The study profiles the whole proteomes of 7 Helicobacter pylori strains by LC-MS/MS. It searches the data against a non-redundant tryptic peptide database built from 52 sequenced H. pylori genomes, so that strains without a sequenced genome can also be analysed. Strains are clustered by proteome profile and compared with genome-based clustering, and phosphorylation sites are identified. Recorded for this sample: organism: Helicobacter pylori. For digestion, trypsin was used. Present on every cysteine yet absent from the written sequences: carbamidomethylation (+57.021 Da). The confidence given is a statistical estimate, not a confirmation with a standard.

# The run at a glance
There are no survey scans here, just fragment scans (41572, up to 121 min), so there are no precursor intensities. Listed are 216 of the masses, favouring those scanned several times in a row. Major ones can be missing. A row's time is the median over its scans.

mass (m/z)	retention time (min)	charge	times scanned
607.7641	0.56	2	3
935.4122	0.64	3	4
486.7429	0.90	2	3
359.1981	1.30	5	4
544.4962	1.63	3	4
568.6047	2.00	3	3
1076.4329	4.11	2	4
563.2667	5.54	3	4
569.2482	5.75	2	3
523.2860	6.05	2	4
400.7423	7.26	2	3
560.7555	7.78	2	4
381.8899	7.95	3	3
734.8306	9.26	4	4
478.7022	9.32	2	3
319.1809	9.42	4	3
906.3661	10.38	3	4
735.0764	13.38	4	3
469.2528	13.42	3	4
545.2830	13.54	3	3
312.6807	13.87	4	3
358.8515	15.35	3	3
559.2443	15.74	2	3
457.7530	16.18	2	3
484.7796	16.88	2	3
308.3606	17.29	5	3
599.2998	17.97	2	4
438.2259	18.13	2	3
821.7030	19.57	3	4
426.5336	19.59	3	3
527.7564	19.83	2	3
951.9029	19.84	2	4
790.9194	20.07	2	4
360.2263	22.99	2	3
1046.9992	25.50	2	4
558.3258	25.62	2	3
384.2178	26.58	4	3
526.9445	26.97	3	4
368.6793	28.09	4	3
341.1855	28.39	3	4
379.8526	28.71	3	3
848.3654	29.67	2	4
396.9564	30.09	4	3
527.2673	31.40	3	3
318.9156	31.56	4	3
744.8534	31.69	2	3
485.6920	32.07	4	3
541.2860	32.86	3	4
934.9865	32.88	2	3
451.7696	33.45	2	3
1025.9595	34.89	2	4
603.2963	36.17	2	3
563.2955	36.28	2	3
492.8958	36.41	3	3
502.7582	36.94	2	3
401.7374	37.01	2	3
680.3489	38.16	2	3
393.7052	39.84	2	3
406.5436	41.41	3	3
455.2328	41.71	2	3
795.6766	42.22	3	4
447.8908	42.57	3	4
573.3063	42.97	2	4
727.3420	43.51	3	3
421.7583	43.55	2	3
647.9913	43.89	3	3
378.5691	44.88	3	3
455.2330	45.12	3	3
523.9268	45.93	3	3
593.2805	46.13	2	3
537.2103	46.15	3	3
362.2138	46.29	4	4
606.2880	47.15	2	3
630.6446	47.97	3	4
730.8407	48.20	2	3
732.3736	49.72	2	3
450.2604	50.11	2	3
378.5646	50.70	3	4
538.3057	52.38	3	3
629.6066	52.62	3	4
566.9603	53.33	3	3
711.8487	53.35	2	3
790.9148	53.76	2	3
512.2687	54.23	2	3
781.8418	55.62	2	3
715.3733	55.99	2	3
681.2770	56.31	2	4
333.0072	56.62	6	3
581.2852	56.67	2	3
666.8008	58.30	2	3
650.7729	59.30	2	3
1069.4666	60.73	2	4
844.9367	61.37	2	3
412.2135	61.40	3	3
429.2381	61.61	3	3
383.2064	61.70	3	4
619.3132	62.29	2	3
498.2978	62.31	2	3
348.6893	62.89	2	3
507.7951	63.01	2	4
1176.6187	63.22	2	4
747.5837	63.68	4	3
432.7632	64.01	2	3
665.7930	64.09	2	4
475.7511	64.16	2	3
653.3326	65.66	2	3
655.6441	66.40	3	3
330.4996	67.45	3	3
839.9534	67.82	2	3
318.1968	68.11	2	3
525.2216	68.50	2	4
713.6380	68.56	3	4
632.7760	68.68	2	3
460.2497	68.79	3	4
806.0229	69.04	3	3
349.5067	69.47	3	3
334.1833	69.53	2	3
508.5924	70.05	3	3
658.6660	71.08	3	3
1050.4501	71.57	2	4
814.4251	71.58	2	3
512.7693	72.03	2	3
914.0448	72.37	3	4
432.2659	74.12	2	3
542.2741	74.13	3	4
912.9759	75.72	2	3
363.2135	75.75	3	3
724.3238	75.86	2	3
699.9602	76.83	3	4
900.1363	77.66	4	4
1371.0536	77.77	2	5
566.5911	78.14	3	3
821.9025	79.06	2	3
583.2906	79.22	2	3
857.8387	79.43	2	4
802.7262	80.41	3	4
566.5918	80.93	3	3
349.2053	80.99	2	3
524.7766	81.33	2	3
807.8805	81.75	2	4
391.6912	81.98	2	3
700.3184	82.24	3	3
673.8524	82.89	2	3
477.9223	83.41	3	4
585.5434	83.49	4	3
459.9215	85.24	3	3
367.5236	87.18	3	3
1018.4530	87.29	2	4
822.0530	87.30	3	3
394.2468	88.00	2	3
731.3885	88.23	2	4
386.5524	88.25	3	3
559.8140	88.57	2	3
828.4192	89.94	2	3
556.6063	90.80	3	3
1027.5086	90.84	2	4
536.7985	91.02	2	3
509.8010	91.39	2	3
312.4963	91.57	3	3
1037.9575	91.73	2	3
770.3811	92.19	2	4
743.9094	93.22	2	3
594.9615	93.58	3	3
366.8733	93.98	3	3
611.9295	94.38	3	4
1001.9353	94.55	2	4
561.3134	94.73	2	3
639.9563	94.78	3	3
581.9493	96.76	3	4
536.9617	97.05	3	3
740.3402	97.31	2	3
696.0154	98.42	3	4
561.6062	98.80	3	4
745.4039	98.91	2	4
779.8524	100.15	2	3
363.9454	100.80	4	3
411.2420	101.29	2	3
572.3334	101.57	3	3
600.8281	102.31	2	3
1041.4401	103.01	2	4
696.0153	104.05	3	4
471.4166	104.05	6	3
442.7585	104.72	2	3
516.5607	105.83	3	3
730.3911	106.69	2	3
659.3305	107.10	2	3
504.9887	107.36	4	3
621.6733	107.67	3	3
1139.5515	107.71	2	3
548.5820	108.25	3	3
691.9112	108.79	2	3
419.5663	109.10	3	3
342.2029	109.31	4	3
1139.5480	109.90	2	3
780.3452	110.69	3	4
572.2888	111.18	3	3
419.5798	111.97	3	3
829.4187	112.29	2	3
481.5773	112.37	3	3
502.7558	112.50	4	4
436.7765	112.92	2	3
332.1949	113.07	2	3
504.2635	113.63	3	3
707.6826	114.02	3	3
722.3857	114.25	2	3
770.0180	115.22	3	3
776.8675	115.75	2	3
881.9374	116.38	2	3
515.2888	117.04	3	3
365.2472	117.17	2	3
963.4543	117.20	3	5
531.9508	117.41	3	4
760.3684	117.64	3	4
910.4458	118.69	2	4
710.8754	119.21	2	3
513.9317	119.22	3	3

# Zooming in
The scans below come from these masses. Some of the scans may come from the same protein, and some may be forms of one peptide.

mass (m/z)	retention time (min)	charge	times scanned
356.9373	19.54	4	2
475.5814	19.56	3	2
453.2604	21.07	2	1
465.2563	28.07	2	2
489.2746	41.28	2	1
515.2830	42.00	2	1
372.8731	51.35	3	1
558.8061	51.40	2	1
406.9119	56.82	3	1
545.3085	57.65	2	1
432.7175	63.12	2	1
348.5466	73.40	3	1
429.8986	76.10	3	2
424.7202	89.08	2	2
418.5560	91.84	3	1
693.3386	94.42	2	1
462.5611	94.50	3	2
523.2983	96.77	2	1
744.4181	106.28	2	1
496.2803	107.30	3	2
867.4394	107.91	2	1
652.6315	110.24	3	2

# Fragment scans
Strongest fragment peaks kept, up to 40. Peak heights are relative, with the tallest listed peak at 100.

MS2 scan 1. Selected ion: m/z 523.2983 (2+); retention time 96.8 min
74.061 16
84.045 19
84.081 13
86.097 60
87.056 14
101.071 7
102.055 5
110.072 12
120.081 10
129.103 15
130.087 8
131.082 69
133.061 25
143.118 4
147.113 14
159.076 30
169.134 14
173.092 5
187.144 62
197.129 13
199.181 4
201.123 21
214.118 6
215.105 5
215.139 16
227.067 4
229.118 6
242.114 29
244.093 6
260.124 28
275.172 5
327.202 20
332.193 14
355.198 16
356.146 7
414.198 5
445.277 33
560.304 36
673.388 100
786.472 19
ID: SATIIDLGGAK
Estimated probability: 0.99
Protein: prephenate dehydrogenase (B0X41_07195, A0AB36KB77)
Matched peaks: 74.06 [T immonium]; 84.08 [K-17 immonium]; 86.10 [L/I immonium]; 129.10 [y1-18]; 130.09 [y1-17]; 131.08 [a2]; 147.11 [y1]; 159.08 [b2]; 173.09 [int AT]; 187.14 [int TI-28]; 197.13 [int TI-18]; 201.12 [y2-17]; 215.14 [int TI]; 229.12 [int ID]; 242.11 [b3-18]; 260.12 [b3]; 275.17 [y3]; 332.19 [y4]; 355.20 [b4-18]; 445.28 [y5]; 560.30 [y6]; 673.39 [y7]; 786.47 [y8]

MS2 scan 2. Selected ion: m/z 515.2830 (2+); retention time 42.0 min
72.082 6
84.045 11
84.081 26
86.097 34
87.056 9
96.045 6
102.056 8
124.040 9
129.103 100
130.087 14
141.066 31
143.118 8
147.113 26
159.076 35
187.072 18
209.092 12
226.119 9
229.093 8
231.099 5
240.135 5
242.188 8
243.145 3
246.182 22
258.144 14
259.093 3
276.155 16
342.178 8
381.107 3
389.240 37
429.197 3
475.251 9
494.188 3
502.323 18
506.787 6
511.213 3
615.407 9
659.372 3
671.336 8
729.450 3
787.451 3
ID: GENNLILEK
Estimated probability: 0.99
Protein: Polyprenyl synthetase family protein (F7218_00695, A0A7K1NYJ3)
Matched peaks: 84.05 [E-18 immonium]; 84.08 [K-17 immonium]; 86.10 [L/I immonium]; 87.06 [N immonium]; 102.06 [E immonium]; 129.10 [y1-18]; 130.09 [y1-17]; 147.11 [y1]; 159.08 [a2]; 187.07 [b2]; 229.09 [int NN]; 258.14 [y2-18]; 276.16 [y2]; 342.18 [int NNL]; 389.24 [y3]; 502.32 [y4]; 511.21 [b5-17]; 615.41 [y5]; 729.45 [y6]

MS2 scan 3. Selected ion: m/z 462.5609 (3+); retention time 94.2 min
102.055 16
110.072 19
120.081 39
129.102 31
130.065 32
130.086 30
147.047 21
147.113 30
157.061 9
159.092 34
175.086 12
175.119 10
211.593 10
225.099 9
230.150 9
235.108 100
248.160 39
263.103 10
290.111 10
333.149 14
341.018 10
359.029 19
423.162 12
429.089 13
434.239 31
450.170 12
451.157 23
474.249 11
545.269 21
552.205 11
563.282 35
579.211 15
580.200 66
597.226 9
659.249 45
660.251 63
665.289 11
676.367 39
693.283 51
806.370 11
ID: QDSHEIIEWTK
Estimated probability: 0.99
Protein: Polyprenyl synthetase family protein (F7218_00695, A0A7K1NYJ3)
Matched peaks: 102.06 [E immonium]; 110.07 [H immonium]; 129.10 [y1-18]; 130.09 [y1-17]; 147.11 [y1]; 159.09 [W immonium]; 225.10 [int SH]; 230.15 [y2-18]; 248.16 [y2]; 290.11 [b5-18^2+]; 434.24 [y3]; 450.17 [b4-18]; 451.16 [b4-17]; 545.27 [y4-18]; 563.28 [y4]; 579.21 [b5-18]; 580.20 [b5-17]; 597.23 [b5]; 676.37 [y5]; 693.28 [b6-17]; 806.37 [b7-17]

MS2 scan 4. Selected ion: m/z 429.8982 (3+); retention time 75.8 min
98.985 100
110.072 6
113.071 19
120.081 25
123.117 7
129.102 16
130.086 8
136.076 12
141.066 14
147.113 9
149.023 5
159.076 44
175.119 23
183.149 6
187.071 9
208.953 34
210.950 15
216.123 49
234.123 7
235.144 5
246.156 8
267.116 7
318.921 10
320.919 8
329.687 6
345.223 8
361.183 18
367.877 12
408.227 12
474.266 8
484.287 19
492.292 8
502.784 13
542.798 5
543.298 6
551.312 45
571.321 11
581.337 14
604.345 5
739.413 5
ID: DAPNRLEFVAR
Estimated probability: 0.99
Protein: Ppx/GppA family phosphatase (HK440_02280, A0AAE7DVC3)
Matched peaks: 120.08 [F immonium]; 159.08 [a2]; 175.12 [y1]; 187.07 [b2]; 246.16 [y2]; 345.22 [y3]; 367.88 [y9^3+]; 492.29 [y4]; 502.78 [y8^2+]; 542.80 [y9-17^2+]; 543.30 [y9-17^2+ isotope]; 551.31 [y9^2+]

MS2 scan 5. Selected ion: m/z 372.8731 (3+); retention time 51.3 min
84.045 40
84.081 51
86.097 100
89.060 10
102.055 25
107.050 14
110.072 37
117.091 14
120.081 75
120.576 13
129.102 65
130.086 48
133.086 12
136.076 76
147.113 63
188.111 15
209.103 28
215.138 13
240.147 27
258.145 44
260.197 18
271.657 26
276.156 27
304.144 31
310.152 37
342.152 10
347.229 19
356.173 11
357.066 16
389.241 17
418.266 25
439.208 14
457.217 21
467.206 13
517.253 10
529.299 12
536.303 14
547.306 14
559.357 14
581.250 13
ID: TAHFIEASLK
Estimated probability: 0.99
Protein: Polyprenyl synthetase family protein (F7218_00695, A0A7K1NYJ3)
Matched peaks: 84.05 [E-18 immonium]; 84.08 [K-17 immonium]; 86.10 [L/I immonium]; 102.06 [E immonium]; 110.07 [H immonium]; 120.08 [F immonium]; 129.10 [y1-18]; 130.09 [y1-17]; 147.11 [y1]; 209.10 [int AH]; 260.20 [y2]; 310.15 [b3]; 347.23 [y3]; 356.17 [int AHF]; 418.27 [y4]; 439.21 [b4-18]; 457.22 [b4]; 529.30 [y5-18]; 547.31 [y5]

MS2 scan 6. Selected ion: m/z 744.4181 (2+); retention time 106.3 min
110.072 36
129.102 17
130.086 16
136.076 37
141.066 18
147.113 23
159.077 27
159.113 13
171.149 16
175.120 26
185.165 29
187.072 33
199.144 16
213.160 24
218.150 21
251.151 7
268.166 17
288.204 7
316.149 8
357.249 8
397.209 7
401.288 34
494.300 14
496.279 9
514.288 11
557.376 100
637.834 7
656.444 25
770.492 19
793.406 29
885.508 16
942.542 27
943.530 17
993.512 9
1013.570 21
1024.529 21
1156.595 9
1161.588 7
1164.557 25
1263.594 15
ID: LVIHSNDTLYLAK via the M+1 peak
Estimated probability: 0.99
Protein: Ppx/GppA family phosphatase (HK440_02280, A0AAE7DVC3)
Matched peaks: 110.07 [H immonium]; 129.10 [y1-18]; 130.09 [y1-17]; 136.08 [Y immonium]; 147.11 [y1]; 185.17 [a2]; 213.16 [b2]; 218.15 [y2]; 494.30 [y4]; 637.83 [y11^2+]; 1024.53 [y9]; 1156.60 [b10]; 1161.59 [y10]

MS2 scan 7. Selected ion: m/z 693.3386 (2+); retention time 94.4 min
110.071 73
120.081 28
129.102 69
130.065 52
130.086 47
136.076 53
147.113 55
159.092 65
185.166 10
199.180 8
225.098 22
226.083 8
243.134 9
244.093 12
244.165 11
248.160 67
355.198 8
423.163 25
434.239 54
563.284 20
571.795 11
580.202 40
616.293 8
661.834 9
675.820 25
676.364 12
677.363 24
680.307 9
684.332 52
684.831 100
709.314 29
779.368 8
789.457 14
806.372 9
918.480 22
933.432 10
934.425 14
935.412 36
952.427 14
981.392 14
Same neutral mass as scan 3, at another charge and at about the same time. Recurring here: that scan's y1, y2, y3, y4 and y5.
ID: QDSHEIIEWTK
Estimated probability: 0.99
Protein: Polyprenyl synthetase family protein (F7218_00695, A0A7K1NYJ3)
Matched peaks: 110.07 [H immonium]; 129.10 [y1-18]; 130.09 [y1-17]; 147.11 [y1]; 159.09 [W immonium]; 225.10 [int SH]; 226.08 [b2-18]; 243.13 [int EI]; 244.09 [b2]; 248.16 [y2]; 434.24 [y3]; 563.28 [y4]; 571.80 [y9^2+]; 580.20 [b5-17]; 676.36 [y5]; 684.33 [prec-18^2+]; 684.83 [prec-17^2+]; 789.46 [y6]; 806.37 [b7-17]; 918.48 [y7]; 934.43 [b8-18]; 935.41 [b8-17]; 952.43 [b8]

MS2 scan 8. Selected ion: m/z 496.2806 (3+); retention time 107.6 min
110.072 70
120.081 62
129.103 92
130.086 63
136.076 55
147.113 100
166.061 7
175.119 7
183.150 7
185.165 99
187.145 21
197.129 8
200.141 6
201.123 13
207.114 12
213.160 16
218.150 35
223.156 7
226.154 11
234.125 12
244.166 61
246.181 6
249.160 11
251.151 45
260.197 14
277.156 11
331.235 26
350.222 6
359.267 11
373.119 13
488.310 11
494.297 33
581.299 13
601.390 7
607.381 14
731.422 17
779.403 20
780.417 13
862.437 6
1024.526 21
ID: LVIHSNDTLYLAK
Estimated probability: 0.99
Protein: Ppx/GppA family phosphatase (HK440_02280, A0AAE7DVC3)
Matched peaks: 110.07 [H immonium]; 129.10 [y1-18]; 130.09 [y1-17]; 136.08 [Y immonium]; 147.11 [y1]; 185.17 [a2]; 200.14 [y2-18]; 201.12 [y2-17]; 213.16 [b2]; 218.15 [y2]; 223.16 [int IH-28]; 249.16 [int LY-28]; 251.15 [int IH]; 277.16 [int LY]; 331.24 [y3]; 494.30 [y4]; 581.30 [y10^2+]; 607.38 [y5]; 779.40 [b7]; 862.44 [b8-18]; 1024.53 [y9]

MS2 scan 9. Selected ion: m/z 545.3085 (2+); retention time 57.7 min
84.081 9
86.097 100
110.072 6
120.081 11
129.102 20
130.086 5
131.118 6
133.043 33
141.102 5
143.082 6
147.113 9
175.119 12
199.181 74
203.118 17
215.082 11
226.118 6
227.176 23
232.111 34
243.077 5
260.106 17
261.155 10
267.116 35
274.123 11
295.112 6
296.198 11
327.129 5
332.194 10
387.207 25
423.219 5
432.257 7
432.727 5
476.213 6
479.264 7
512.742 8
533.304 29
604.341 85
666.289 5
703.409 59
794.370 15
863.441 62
ID: ILCVATSAVR
Estimated probability: 0.99
Protein: Ppx/GppA family phosphatase (HK440_02280, A0AAE7DVC3)
Matched peaks: 86.10 [L/I immonium]; 133.04 [C(cam) immonium]; 175.12 [y1]; 199.18 [a2]; 227.18 [b2]; 232.11 [int CV-28]; 260.11 [int CV]; 274.12 [int LC]; 387.21 [b3]; 423.22 [y8-18^2+]; 432.26 [y4]; 533.30 [y5]; 604.34 [y6]; 703.41 [y7]; 863.44 [y8]

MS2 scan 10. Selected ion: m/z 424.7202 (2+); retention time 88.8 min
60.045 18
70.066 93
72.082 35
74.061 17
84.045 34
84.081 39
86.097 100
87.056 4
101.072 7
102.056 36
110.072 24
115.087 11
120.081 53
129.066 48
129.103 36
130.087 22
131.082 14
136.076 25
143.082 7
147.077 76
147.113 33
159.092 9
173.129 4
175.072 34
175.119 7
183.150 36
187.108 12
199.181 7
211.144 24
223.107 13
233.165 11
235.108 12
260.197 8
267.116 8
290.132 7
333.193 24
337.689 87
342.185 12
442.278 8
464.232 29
ID: SSPLMWK
Estimated probability: 0.90
Protein: prephenate dehydrogenase (B0X41_07195, A0AB36KB77)
Matched peaks: 60.05 [a1]; 70.07 [P immonium]; 84.08 [K-17 immonium]; 86.10 [L/I immonium]; 129.10 [y1-18]; 130.09 [y1-17]; 147.08 [a2]; 147.11 [y1]; 159.09 [W immonium]; 175.07 [b2]; 183.15 [int PL-28]; 211.14 [int PL]; 333.19 [y2]; 337.69 [y5^2+]; 342.19 [int PLM]; 464.23 [y3]

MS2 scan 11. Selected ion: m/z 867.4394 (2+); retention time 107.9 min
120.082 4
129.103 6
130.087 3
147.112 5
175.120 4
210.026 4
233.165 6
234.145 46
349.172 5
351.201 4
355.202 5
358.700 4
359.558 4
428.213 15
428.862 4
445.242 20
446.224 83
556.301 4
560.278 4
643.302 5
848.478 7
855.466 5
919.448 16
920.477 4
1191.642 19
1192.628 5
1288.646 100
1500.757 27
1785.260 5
ID: unidentified

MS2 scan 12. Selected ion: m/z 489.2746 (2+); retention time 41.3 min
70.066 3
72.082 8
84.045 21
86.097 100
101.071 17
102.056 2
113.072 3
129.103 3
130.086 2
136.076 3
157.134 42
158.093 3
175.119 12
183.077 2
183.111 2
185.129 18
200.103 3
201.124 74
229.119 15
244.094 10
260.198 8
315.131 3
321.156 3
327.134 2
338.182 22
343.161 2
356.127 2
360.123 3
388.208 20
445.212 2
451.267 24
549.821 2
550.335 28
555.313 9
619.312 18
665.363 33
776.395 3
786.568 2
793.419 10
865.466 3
ID: LAQDVIYR
Estimated probability: 0.99
Protein: Polyprenyl synthetase family protein (F7218_00695, A0A7K1NYJ3)
Matched peaks: 72.08 [V immonium]; 84.05 [Q-17 immonium]; 86.10 [L/I immonium]; 101.07 [Q immonium]; 136.08 [Y immonium]; 157.13 [a2]; 158.09 [y1-17]; 175.12 [y1]; 185.13 [b2]; 200.10 [int AQ]; 244.09 [int QD]; 315.13 [int AQD]; 321.16 [y2-17]; 338.18 [y2]; 343.16 [int QDV]; 388.21 [y6-18^2+]; 451.27 [y3]; 550.34 [y4]; 665.36 [y5]; 776.40 [y6-17]; 793.42 [y6]

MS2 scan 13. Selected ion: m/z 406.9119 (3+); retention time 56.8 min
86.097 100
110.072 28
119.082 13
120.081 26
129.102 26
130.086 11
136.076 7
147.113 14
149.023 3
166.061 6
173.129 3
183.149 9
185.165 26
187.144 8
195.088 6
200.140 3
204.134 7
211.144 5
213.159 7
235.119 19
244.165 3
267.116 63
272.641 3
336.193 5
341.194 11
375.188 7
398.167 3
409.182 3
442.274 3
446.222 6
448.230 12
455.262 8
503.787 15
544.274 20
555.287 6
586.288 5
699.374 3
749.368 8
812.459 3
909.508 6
ID: VLPPLITHNSK
Estimated probability: 0.99
Protein: tRNA1(Val) (Adenine(37)-N6)-methyltransferase (RGC53_01860, A0AAW8XCX9)
Matched peaks: 86.10 [L/I immonium]; 110.07 [H immonium]; 129.10 [y1-18]; 130.09 [y1-17]; 147.11 [y1]; 183.15 [int LP-28]; 185.17 [a2]; 211.14 [int LP]; 213.16 [b2]; 336.19 [y9^3+]; 341.19 [y6-18^2+]; 455.26 [y8^2+]; 503.79 [y9^2+]; 586.29 [y5]; 699.37 [y6]; 812.46 [y7]; 909.51 [y8]

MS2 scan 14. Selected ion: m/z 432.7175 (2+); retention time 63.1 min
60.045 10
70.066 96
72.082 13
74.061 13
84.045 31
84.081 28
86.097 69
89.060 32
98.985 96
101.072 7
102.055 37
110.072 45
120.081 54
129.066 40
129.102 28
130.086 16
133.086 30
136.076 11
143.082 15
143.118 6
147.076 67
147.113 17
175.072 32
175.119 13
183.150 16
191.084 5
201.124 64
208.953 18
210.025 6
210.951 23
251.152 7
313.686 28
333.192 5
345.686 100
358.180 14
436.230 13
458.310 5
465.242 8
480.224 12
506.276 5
Against scan 10, this peptide measures about 15.99 Da heavier. The peaks in common include that scan's b2, y1 and y2. Shifted by that mass, divided by the ion's charge: scan 10's y3 to 480.22, y5^2+ to 345.69.
ID: SSPLM[Oxidation]WK
Estimated probability: 0.95
Protein: prephenate dehydrogenase (B0X41_07195, A0AB36KB77)
Matched peaks: 60.05 [a1]; 70.07 [P immonium]; 84.08 [K-17 immonium]; 86.10 [L/I immonium]; 129.10 [y1-18]; 130.09 [y1-17]; 147.08 [a2]; 147.11 [y1]; 175.07 [b2]; 313.69 [y5-64^2+]; 333.19 [y2]; 345.69 [y5^2+]; 358.18 [int PLM[Oxidation]]; 480.22 [y3]

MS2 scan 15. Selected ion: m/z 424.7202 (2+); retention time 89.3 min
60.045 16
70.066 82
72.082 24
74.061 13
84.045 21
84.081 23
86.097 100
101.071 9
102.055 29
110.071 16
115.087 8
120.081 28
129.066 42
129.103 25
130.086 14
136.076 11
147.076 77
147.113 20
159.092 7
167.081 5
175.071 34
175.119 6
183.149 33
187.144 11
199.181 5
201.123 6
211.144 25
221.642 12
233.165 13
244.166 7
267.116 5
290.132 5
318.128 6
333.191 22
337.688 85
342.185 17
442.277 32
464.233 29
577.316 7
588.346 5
The same precursor as scan 10. The peaks in common include that scan's b2, y1, y2, y3 and y5^2+.
ID: SSPLMWK
Estimated probability: 0.99
Protein: prephenate dehydrogenase (B0X41_07195, A0AB36KB77)
Matched peaks: 60.05 [a1]; 70.07 [P immonium]; 84.08 [K-17 immonium]; 86.10 [L/I immonium]; 129.10 [y1-18]; 130.09 [y1-17]; 147.08 [a2]; 147.11 [y1]; 159.09 [W immonium]; 175.07 [b2]; 183.15 [int PL-28]; 211.14 [int PL]; 290.13 [int MW-28]; 318.13 [int MW]; 333.19 [y2]; 337.69 [y5^2+]; 342.19 [int PLM]; 464.23 [y3]; 577.32 [y4]

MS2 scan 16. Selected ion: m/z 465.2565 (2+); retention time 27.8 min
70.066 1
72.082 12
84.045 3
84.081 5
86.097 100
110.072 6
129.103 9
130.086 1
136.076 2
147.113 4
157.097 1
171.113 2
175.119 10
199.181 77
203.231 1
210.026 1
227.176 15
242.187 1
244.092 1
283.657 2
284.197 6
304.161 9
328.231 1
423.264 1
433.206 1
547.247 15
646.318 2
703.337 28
ID: LLGVNEER
Estimated probability: 0.99
Protein: Ppx/GppA family phosphatase (HK440_02280, A0AAE7DVC3)
Matched peaks: 72.08 [V immonium]; 84.05 [E-18 immonium]; 86.10 [L/I immonium]; 129.10 [int GV-28]; 157.10 [int GV]; 171.11 [int LG]; 175.12 [y1]; 199.18 [a2]; 227.18 [b2]; 244.09 [int NE]; 284.20 [b3]; 304.16 [y2]; 433.21 [y3]; 547.25 [y4]; 646.32 [y5]; 703.34 [y6]

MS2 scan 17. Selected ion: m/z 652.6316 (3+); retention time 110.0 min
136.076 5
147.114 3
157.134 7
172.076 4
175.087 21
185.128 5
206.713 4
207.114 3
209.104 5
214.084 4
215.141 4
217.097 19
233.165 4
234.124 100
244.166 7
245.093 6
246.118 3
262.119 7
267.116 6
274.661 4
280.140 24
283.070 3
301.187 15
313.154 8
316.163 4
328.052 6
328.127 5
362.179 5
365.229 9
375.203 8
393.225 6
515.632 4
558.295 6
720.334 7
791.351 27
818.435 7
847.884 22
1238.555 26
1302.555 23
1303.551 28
ID: NFIAAHPM[Oxidation]CGTEFYGPK
Estimated probability: 0.90
Protein: prephenate dehydrogenase (B0X41_07195, A0AB36KB77)
Matched peaks: 136.08 [Y immonium]; 147.11 [y1]; 157.13 [int IA-28]; 185.13 [int IA]; 209.10 [int AH]; 234.12 [a2]; 244.17 [y2]; 245.09 [b2-17]; 262.12 [b2]; 280.14 [int AAH]; 301.19 [y3]; 375.20 [b3]; 393.23 [int IAAH]; 791.35 [y14^2+]; 847.88 [y15^2+]; 1238.56 [y11-64]; 1302.56 [y11]; 1303.55 [y11 isotope]

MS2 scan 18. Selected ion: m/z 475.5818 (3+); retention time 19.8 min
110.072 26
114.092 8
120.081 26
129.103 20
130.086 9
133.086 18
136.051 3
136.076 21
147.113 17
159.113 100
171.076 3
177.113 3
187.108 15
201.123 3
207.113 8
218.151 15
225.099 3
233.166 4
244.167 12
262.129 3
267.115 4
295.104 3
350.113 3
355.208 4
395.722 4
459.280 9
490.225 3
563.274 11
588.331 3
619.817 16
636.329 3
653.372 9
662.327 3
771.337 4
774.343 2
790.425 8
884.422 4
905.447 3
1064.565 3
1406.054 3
ID: SVIGYDHNALHAK
Estimated probability: 0.99
Protein: prephenate dehydrogenase (B0X41_07195, A0AB36KB77)
Matched peaks: 110.07 [H immonium]; 129.10 [y1-18]; 130.09 [y1-17]; 136.08 [Y immonium]; 147.11 [y1]; 159.11 [a2]; 187.11 [b2]; 201.12 [y2-17]; 218.15 [y2]; 355.21 [y3]; 395.72 [y7^2+]; 563.27 [y10^2+]; 619.82 [y11^2+]; 653.37 [y6]; 790.43 [y7]; 905.45 [y8]

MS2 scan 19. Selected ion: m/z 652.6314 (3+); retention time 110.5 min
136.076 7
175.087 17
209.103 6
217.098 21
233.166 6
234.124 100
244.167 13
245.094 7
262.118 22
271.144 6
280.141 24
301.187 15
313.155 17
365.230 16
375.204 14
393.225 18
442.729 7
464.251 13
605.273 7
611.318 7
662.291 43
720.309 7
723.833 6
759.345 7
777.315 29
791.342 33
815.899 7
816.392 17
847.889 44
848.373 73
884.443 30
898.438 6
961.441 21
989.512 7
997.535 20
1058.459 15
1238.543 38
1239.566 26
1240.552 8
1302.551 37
Same precursor as scan 17. Shared peaks include scan 17's b2, b3, y2, y3, y11, y14^2+ and y15^2+.
ID: NFIAAHPM[Oxidation]CGTEFYGPK
Estimated probability: 0.99
Protein: prephenate dehydrogenase (B0X41_07195, A0AB36KB77)
Matched peaks: 136.08 [Y immonium]; 209.10 [int AH]; 234.12 [a2]; 244.17 [y2]; 245.09 [b2-17]; 262.12 [b2]; 280.14 [int AAH]; 301.19 [y3]; 375.20 [b3]; 393.23 [int IAAH]; 464.25 [y4]; 611.32 [y5]; 720.31 [y12^2+]; 759.35 [y14-64^2+]; 791.34 [y14^2+]; 847.89 [y15^2+]; 898.44 [b8]; 1058.46 [b9]; 1302.55 [y11]
Apparently also in the isolation window: VGDKVEAGQIIADGPSMDR (3+, m/z 653.33): 605.27 [y5]; 662.29 [y6]; 884.44 [b9]; 961.44 [y9]; 997.54 [b10]

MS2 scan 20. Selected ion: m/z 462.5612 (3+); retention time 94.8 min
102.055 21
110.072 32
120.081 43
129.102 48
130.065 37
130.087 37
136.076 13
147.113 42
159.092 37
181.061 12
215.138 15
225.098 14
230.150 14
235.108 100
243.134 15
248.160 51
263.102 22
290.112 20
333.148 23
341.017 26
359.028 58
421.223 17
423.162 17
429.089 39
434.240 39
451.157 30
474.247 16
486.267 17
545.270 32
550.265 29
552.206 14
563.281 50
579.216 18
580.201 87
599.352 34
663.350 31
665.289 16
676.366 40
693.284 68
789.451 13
The same neutral mass as scan 7, in a different charge state and at about the same time. The peaks in common include scan 7's y1, y2, y3, y4, y5 and y6.
ID: QDSHEIIEWTK
Estimated probability: 0.99
Protein: Polyprenyl synthetase family protein (F7218_00695, A0A7K1NYJ3)
Matched peaks: 102.06 [E immonium]; 110.07 [H immonium]; 129.10 [y1-18]; 130.09 [y1-17]; 147.11 [y1]; 159.09 [W immonium]; 215.14 [int EI-28]; 225.10 [int SH]; 230.15 [y2-18]; 243.13 [int EI]; 248.16 [y2]; 290.11 [b5-18^2+]; 434.24 [y3]; 451.16 [b4-17]; 545.27 [y4-18]; 563.28 [y4]; 579.22 [b5-18]; 580.20 [b5-17]; 676.37 [y5]; 693.28 [b6-17]; 789.45 [y6]

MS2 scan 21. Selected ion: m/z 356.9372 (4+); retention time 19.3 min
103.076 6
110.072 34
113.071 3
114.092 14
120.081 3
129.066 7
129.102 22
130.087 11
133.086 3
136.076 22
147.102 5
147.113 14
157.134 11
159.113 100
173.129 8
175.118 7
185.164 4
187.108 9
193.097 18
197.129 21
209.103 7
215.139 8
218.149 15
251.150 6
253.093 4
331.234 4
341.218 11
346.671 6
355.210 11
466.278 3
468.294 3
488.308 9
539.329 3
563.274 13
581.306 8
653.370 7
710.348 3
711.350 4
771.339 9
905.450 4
The same neutral mass as scan 18, in a different charge state. The peaks in common include that scan's b2, y1, y2, y3, y6, y8 and y10^2+.
ID: SVIGYDHNALHAK
Estimated probability: 0.99
Protein: prephenate dehydrogenase (B0X41_07195, A0AB36KB77)
Matched peaks: 110.07 [H immonium]; 129.10 [y1-18]; 130.09 [y1-17]; 136.08 [Y immonium]; 147.11 [y1]; 159.11 [a2]; 187.11 [b2]; 209.10 [int HA]; 218.15 [y2]; 251.15 [int LH]; 253.09 [int DH]; 355.21 [y3]; 468.29 [y4]; 539.33 [y5]; 563.27 [y10^2+]; 653.37 [y6]; 905.45 [y8]

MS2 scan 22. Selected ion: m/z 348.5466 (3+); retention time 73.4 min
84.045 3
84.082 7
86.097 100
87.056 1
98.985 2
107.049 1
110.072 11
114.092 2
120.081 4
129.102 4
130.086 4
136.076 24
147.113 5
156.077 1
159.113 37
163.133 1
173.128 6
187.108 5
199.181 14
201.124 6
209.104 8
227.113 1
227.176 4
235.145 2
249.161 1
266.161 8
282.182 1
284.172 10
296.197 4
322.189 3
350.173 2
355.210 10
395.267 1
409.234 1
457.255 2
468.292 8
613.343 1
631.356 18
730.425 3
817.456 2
ID: ILSVYLAHK
Estimated probability: 0.99
Protein: Ppx/GppA family phosphatase (HK440_02280, A0AAE7DVC3)
Matched peaks: 84.08 [K-17 immonium]; 86.10 [L/I immonium]; 110.07 [H immonium]; 129.10 [y1-18]; 130.09 [y1-17]; 136.08 [Y immonium]; 147.11 [y1]; 159.11 [int SV-28]; 173.13 [int LS-28]; 187.11 [int SV]; 199.18 [a2]; 201.12 [int LS]; 209.10 [int AH]; 227.18 [b2]; 266.16 [y2-18]; 284.17 [y2]; 296.20 [b3-18]; 322.19 [int LAH]; 350.17 [int SVY]; 355.21 [y3]; 395.27 [b4-18]; 409.23 [y7^2+]; 468.29 [y4]; 631.36 [y5]; 730.43 [y6]; 817.46 [y7]

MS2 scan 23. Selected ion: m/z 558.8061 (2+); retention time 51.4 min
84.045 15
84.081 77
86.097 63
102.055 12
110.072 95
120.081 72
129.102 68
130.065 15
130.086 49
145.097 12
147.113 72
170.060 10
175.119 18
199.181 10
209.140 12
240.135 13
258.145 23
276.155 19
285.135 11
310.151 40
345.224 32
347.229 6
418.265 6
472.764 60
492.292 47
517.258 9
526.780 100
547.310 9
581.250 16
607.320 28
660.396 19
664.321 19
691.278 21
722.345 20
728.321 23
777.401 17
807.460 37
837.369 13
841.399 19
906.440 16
The same neutral mass as scan 5, at another charge and at about the same time. Recurring here: scan 5's b3, y1, y3, y4 and y5.
ID: TAHFIEASLK
Estimated probability: 0.99
Protein: Polyprenyl synthetase family protein (F7218_00695, A0A7K1NYJ3)
Matched peaks: 84.05 [E-18 immonium]; 84.08 [K-17 immonium]; 86.10 [L/I immonium]; 102.06 [E immonium]; 110.07 [H immonium]; 120.08 [F immonium]; 129.10 [y1-18]; 130.09 [y1-17]; 145.10 [a2]; 147.11 [y1]; 285.14 [int HF]; 310.15 [b3]; 347.23 [y3]; 418.27 [y4]; 472.76 [y8^2+]; 547.31 [y5]; 660.40 [y6]; 807.46 [y7]

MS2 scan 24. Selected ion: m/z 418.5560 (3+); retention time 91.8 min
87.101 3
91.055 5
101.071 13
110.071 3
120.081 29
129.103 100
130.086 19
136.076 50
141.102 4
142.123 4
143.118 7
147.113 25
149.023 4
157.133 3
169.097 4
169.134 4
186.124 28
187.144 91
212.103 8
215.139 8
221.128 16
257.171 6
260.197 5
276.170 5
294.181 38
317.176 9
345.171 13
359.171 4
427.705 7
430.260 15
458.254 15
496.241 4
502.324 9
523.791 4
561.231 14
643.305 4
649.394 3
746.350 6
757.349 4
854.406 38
ID: TLGKPNFSDFK
Estimated probability: 0.99
Protein: Polyprenyl synthetase family protein (F7218_00695, A0A7K1NYJ3)
Matched peaks: 120.08 [F immonium]; 129.10 [y1-18]; 130.09 [y1-17]; 147.11 [y1]; 186.12 [int GK]; 187.14 [a2]; 212.10 [int PN]; 215.14 [b2]; 276.17 [y2-18]; 294.18 [y2]; 359.17 [int PNF]; 427.71 [y7^2+]; 496.24 [y4]; 561.23 [int PNFSD]; 643.31 [y5]; 757.35 [y6]; 854.41 [y7]

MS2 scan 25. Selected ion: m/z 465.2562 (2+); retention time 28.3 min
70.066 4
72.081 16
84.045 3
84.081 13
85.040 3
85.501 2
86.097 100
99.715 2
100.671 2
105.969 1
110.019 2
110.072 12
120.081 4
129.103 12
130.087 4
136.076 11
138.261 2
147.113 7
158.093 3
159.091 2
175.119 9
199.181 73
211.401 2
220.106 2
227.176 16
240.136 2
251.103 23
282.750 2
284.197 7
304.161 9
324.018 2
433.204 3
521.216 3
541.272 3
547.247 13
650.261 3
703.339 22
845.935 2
The same precursor as scan 16. Recurring here: that scan's b2, b3, y1, y2, y3, y4 and y6.
ID: LLGVNEER
Estimated probability: 0.99
Protein: Ppx/GppA family phosphatase (HK440_02280, A0AAE7DVC3)
Matched peaks: 72.08 [V immonium]; 84.05 [E-18 immonium]; 86.10 [L/I immonium]; 158.09 [y1-17]; 175.12 [y1]; 199.18 [a2]; 227.18 [b2]; 284.20 [b3]; 304.16 [y2]; 433.20 [y3]; 547.25 [y4]; 703.34 [y6]

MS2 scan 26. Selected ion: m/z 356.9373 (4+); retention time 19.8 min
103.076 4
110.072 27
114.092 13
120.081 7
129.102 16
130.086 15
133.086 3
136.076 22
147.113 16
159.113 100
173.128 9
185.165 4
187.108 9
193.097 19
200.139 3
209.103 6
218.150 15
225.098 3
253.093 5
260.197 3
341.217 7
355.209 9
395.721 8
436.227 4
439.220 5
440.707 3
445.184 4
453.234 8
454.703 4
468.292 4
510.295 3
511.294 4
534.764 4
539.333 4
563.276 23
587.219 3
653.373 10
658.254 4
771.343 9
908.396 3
Same precursor as scan 21. Recurring here: scan 21's b2, y1, y2, y3, y4, y5, y6 and y10^2+.
ID: SVIGYDHNALHAK
Estimated probability: 0.99
Protein: prephenate dehydrogenase (B0X41_07195, A0AB36KB77)
Matched peaks: 110.07 [H immonium]; 129.10 [y1-18]; 130.09 [y1-17]; 136.08 [Y immonium]; 147.11 [y1]; 159.11 [a2]; 187.11 [b2]; 200.14 [y2-18]; 209.10 [int HA]; 218.15 [y2]; 225.10 [int DH-28]; 253.09 [int DH]; 355.21 [y3]; 395.72 [y7^2+]; 436.23 [int HNAL]; 453.23 [y8^2+]; 468.29 [y4]; 534.76 [y9^2+]; 539.33 [y5]; 563.28 [y10^2+]; 653.37 [y6]

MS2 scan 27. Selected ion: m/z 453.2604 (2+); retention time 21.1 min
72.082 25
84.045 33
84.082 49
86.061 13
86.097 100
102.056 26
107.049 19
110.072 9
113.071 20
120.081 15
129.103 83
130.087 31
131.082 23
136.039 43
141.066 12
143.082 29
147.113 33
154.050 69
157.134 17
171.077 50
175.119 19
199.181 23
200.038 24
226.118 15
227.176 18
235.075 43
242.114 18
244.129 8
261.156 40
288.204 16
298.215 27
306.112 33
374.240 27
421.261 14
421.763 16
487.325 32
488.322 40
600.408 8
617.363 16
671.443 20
ID: SM[Oxidation]AILLNK
Estimated probability: 0.99
Protein: Polyprenyl synthetase family protein (F7218_00695, A0A7K1NYJ3)
Matched peaks: 84.08 [K-17 immonium]; 86.10 [L/I immonium]; 129.10 [y1-18]; 130.09 [y1-17]; 147.11 [y1]; 171.08 [b2-64]; 235.08 [b2]; 242.11 [b3-64]; 244.13 [y2-17]; 261.16 [y2]; 298.22 [int AIL]; 306.11 [b3]; 374.24 [y3]; 421.26 [prec-64^2+]; 487.33 [y4]; 600.41 [y5]; 671.44 [y6]

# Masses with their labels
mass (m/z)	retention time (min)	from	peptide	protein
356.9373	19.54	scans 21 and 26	SVIGYDHNALHAK	prephenate dehydrogenase (A0AB36KB77)
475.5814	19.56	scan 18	SVIGYDHNALHAK	prephenate dehydrogenase (A0AB36KB77)
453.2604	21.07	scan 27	SM[Oxidation]AILLNK	Polyprenyl synthetase family protein (A0A7K1NYJ3)
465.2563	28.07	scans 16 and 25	LLGVNEER	Ppx/GppA family phosphatase (A0AAE7DVC3)
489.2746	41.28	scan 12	LAQDVIYR	Polyprenyl synthetase family protein (A0A7K1NYJ3)
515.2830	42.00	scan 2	GENNLILEK	Polyprenyl synthetase family protein (A0A7K1NYJ3)
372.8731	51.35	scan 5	TAHFIEASLK	Polyprenyl synthetase family protein (A0A7K1NYJ3)
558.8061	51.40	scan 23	TAHFIEASLK	Polyprenyl synthetase family protein (A0A7K1NYJ3)
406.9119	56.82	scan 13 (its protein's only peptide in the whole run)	VLPPLITHNSK	tRNA1(Val) (Adenine(37)-N6)-methyltransferase (A0AAW8XCX9) (rests on one peptide)
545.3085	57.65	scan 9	ILCVATSAVR	Ppx/GppA family phosphatase (A0AAE7DVC3)
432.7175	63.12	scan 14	SSPLM[Oxidation]WK	prephenate dehydrogenase (A0AB36KB77)
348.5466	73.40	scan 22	ILSVYLAHK	Ppx/GppA family phosphatase (A0AAE7DVC3)
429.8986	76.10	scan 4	DAPNRLEFVAR	Ppx/GppA family phosphatase (A0AAE7DVC3)
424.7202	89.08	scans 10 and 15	SSPLMWK	prephenate dehydrogenase (A0AB36KB77)
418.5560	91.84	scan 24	TLGKPNFSDFK	Polyprenyl synthetase family protein (A0A7K1NYJ3)
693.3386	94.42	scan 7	QDSHEIIEWTK	Polyprenyl synthetase family protein (A0A7K1NYJ3)
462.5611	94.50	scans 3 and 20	QDSHEIIEWTK	Polyprenyl synthetase family protein (A0A7K1NYJ3)
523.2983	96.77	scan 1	SATIIDLGGAK	prephenate dehydrogenase (A0AB36KB77)
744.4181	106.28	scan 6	LVIHSNDTLYLAK via the M+1 peak	Ppx/GppA family phosphatase (A0AAE7DVC3)
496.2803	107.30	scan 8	LVIHSNDTLYLAK	Ppx/GppA family phosphatase (A0AAE7DVC3)
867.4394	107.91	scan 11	unknown	-
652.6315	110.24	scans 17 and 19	NFIAAHPM[Oxidation]CGTEFYGPK	prephenate dehydrogenase (A0AB36KB77)

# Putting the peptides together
- Scans 1, 10, 14, 15, 17, 18, 19, 21 and 26: 4 peptides of prephenate dehydrogenase (B0X41_07195, A0AB36KB77). These scans cover residues 27-39, 84-94, 108-124 and 219-225 of its 275 residues.
- Scans 2, 3, 5, 7, 12, 20, 23, 24 and 27: 6 peptides of Polyprenyl synthetase family protein (F7218_00695, A0A7K1NYJ3). These scans cover residues 163-180, 211-221, 250-260 and 289-305 of its 307 residues.
- Scans 4, 6, 8, 9, 16, 22 and 25: 5 peptides of Ppx/GppA family phosphatase (HK440_02280, A0AAE7DVC3). These scans cover residues 78-98, 249-256, 365-373 and 455-467 of its 484 residues.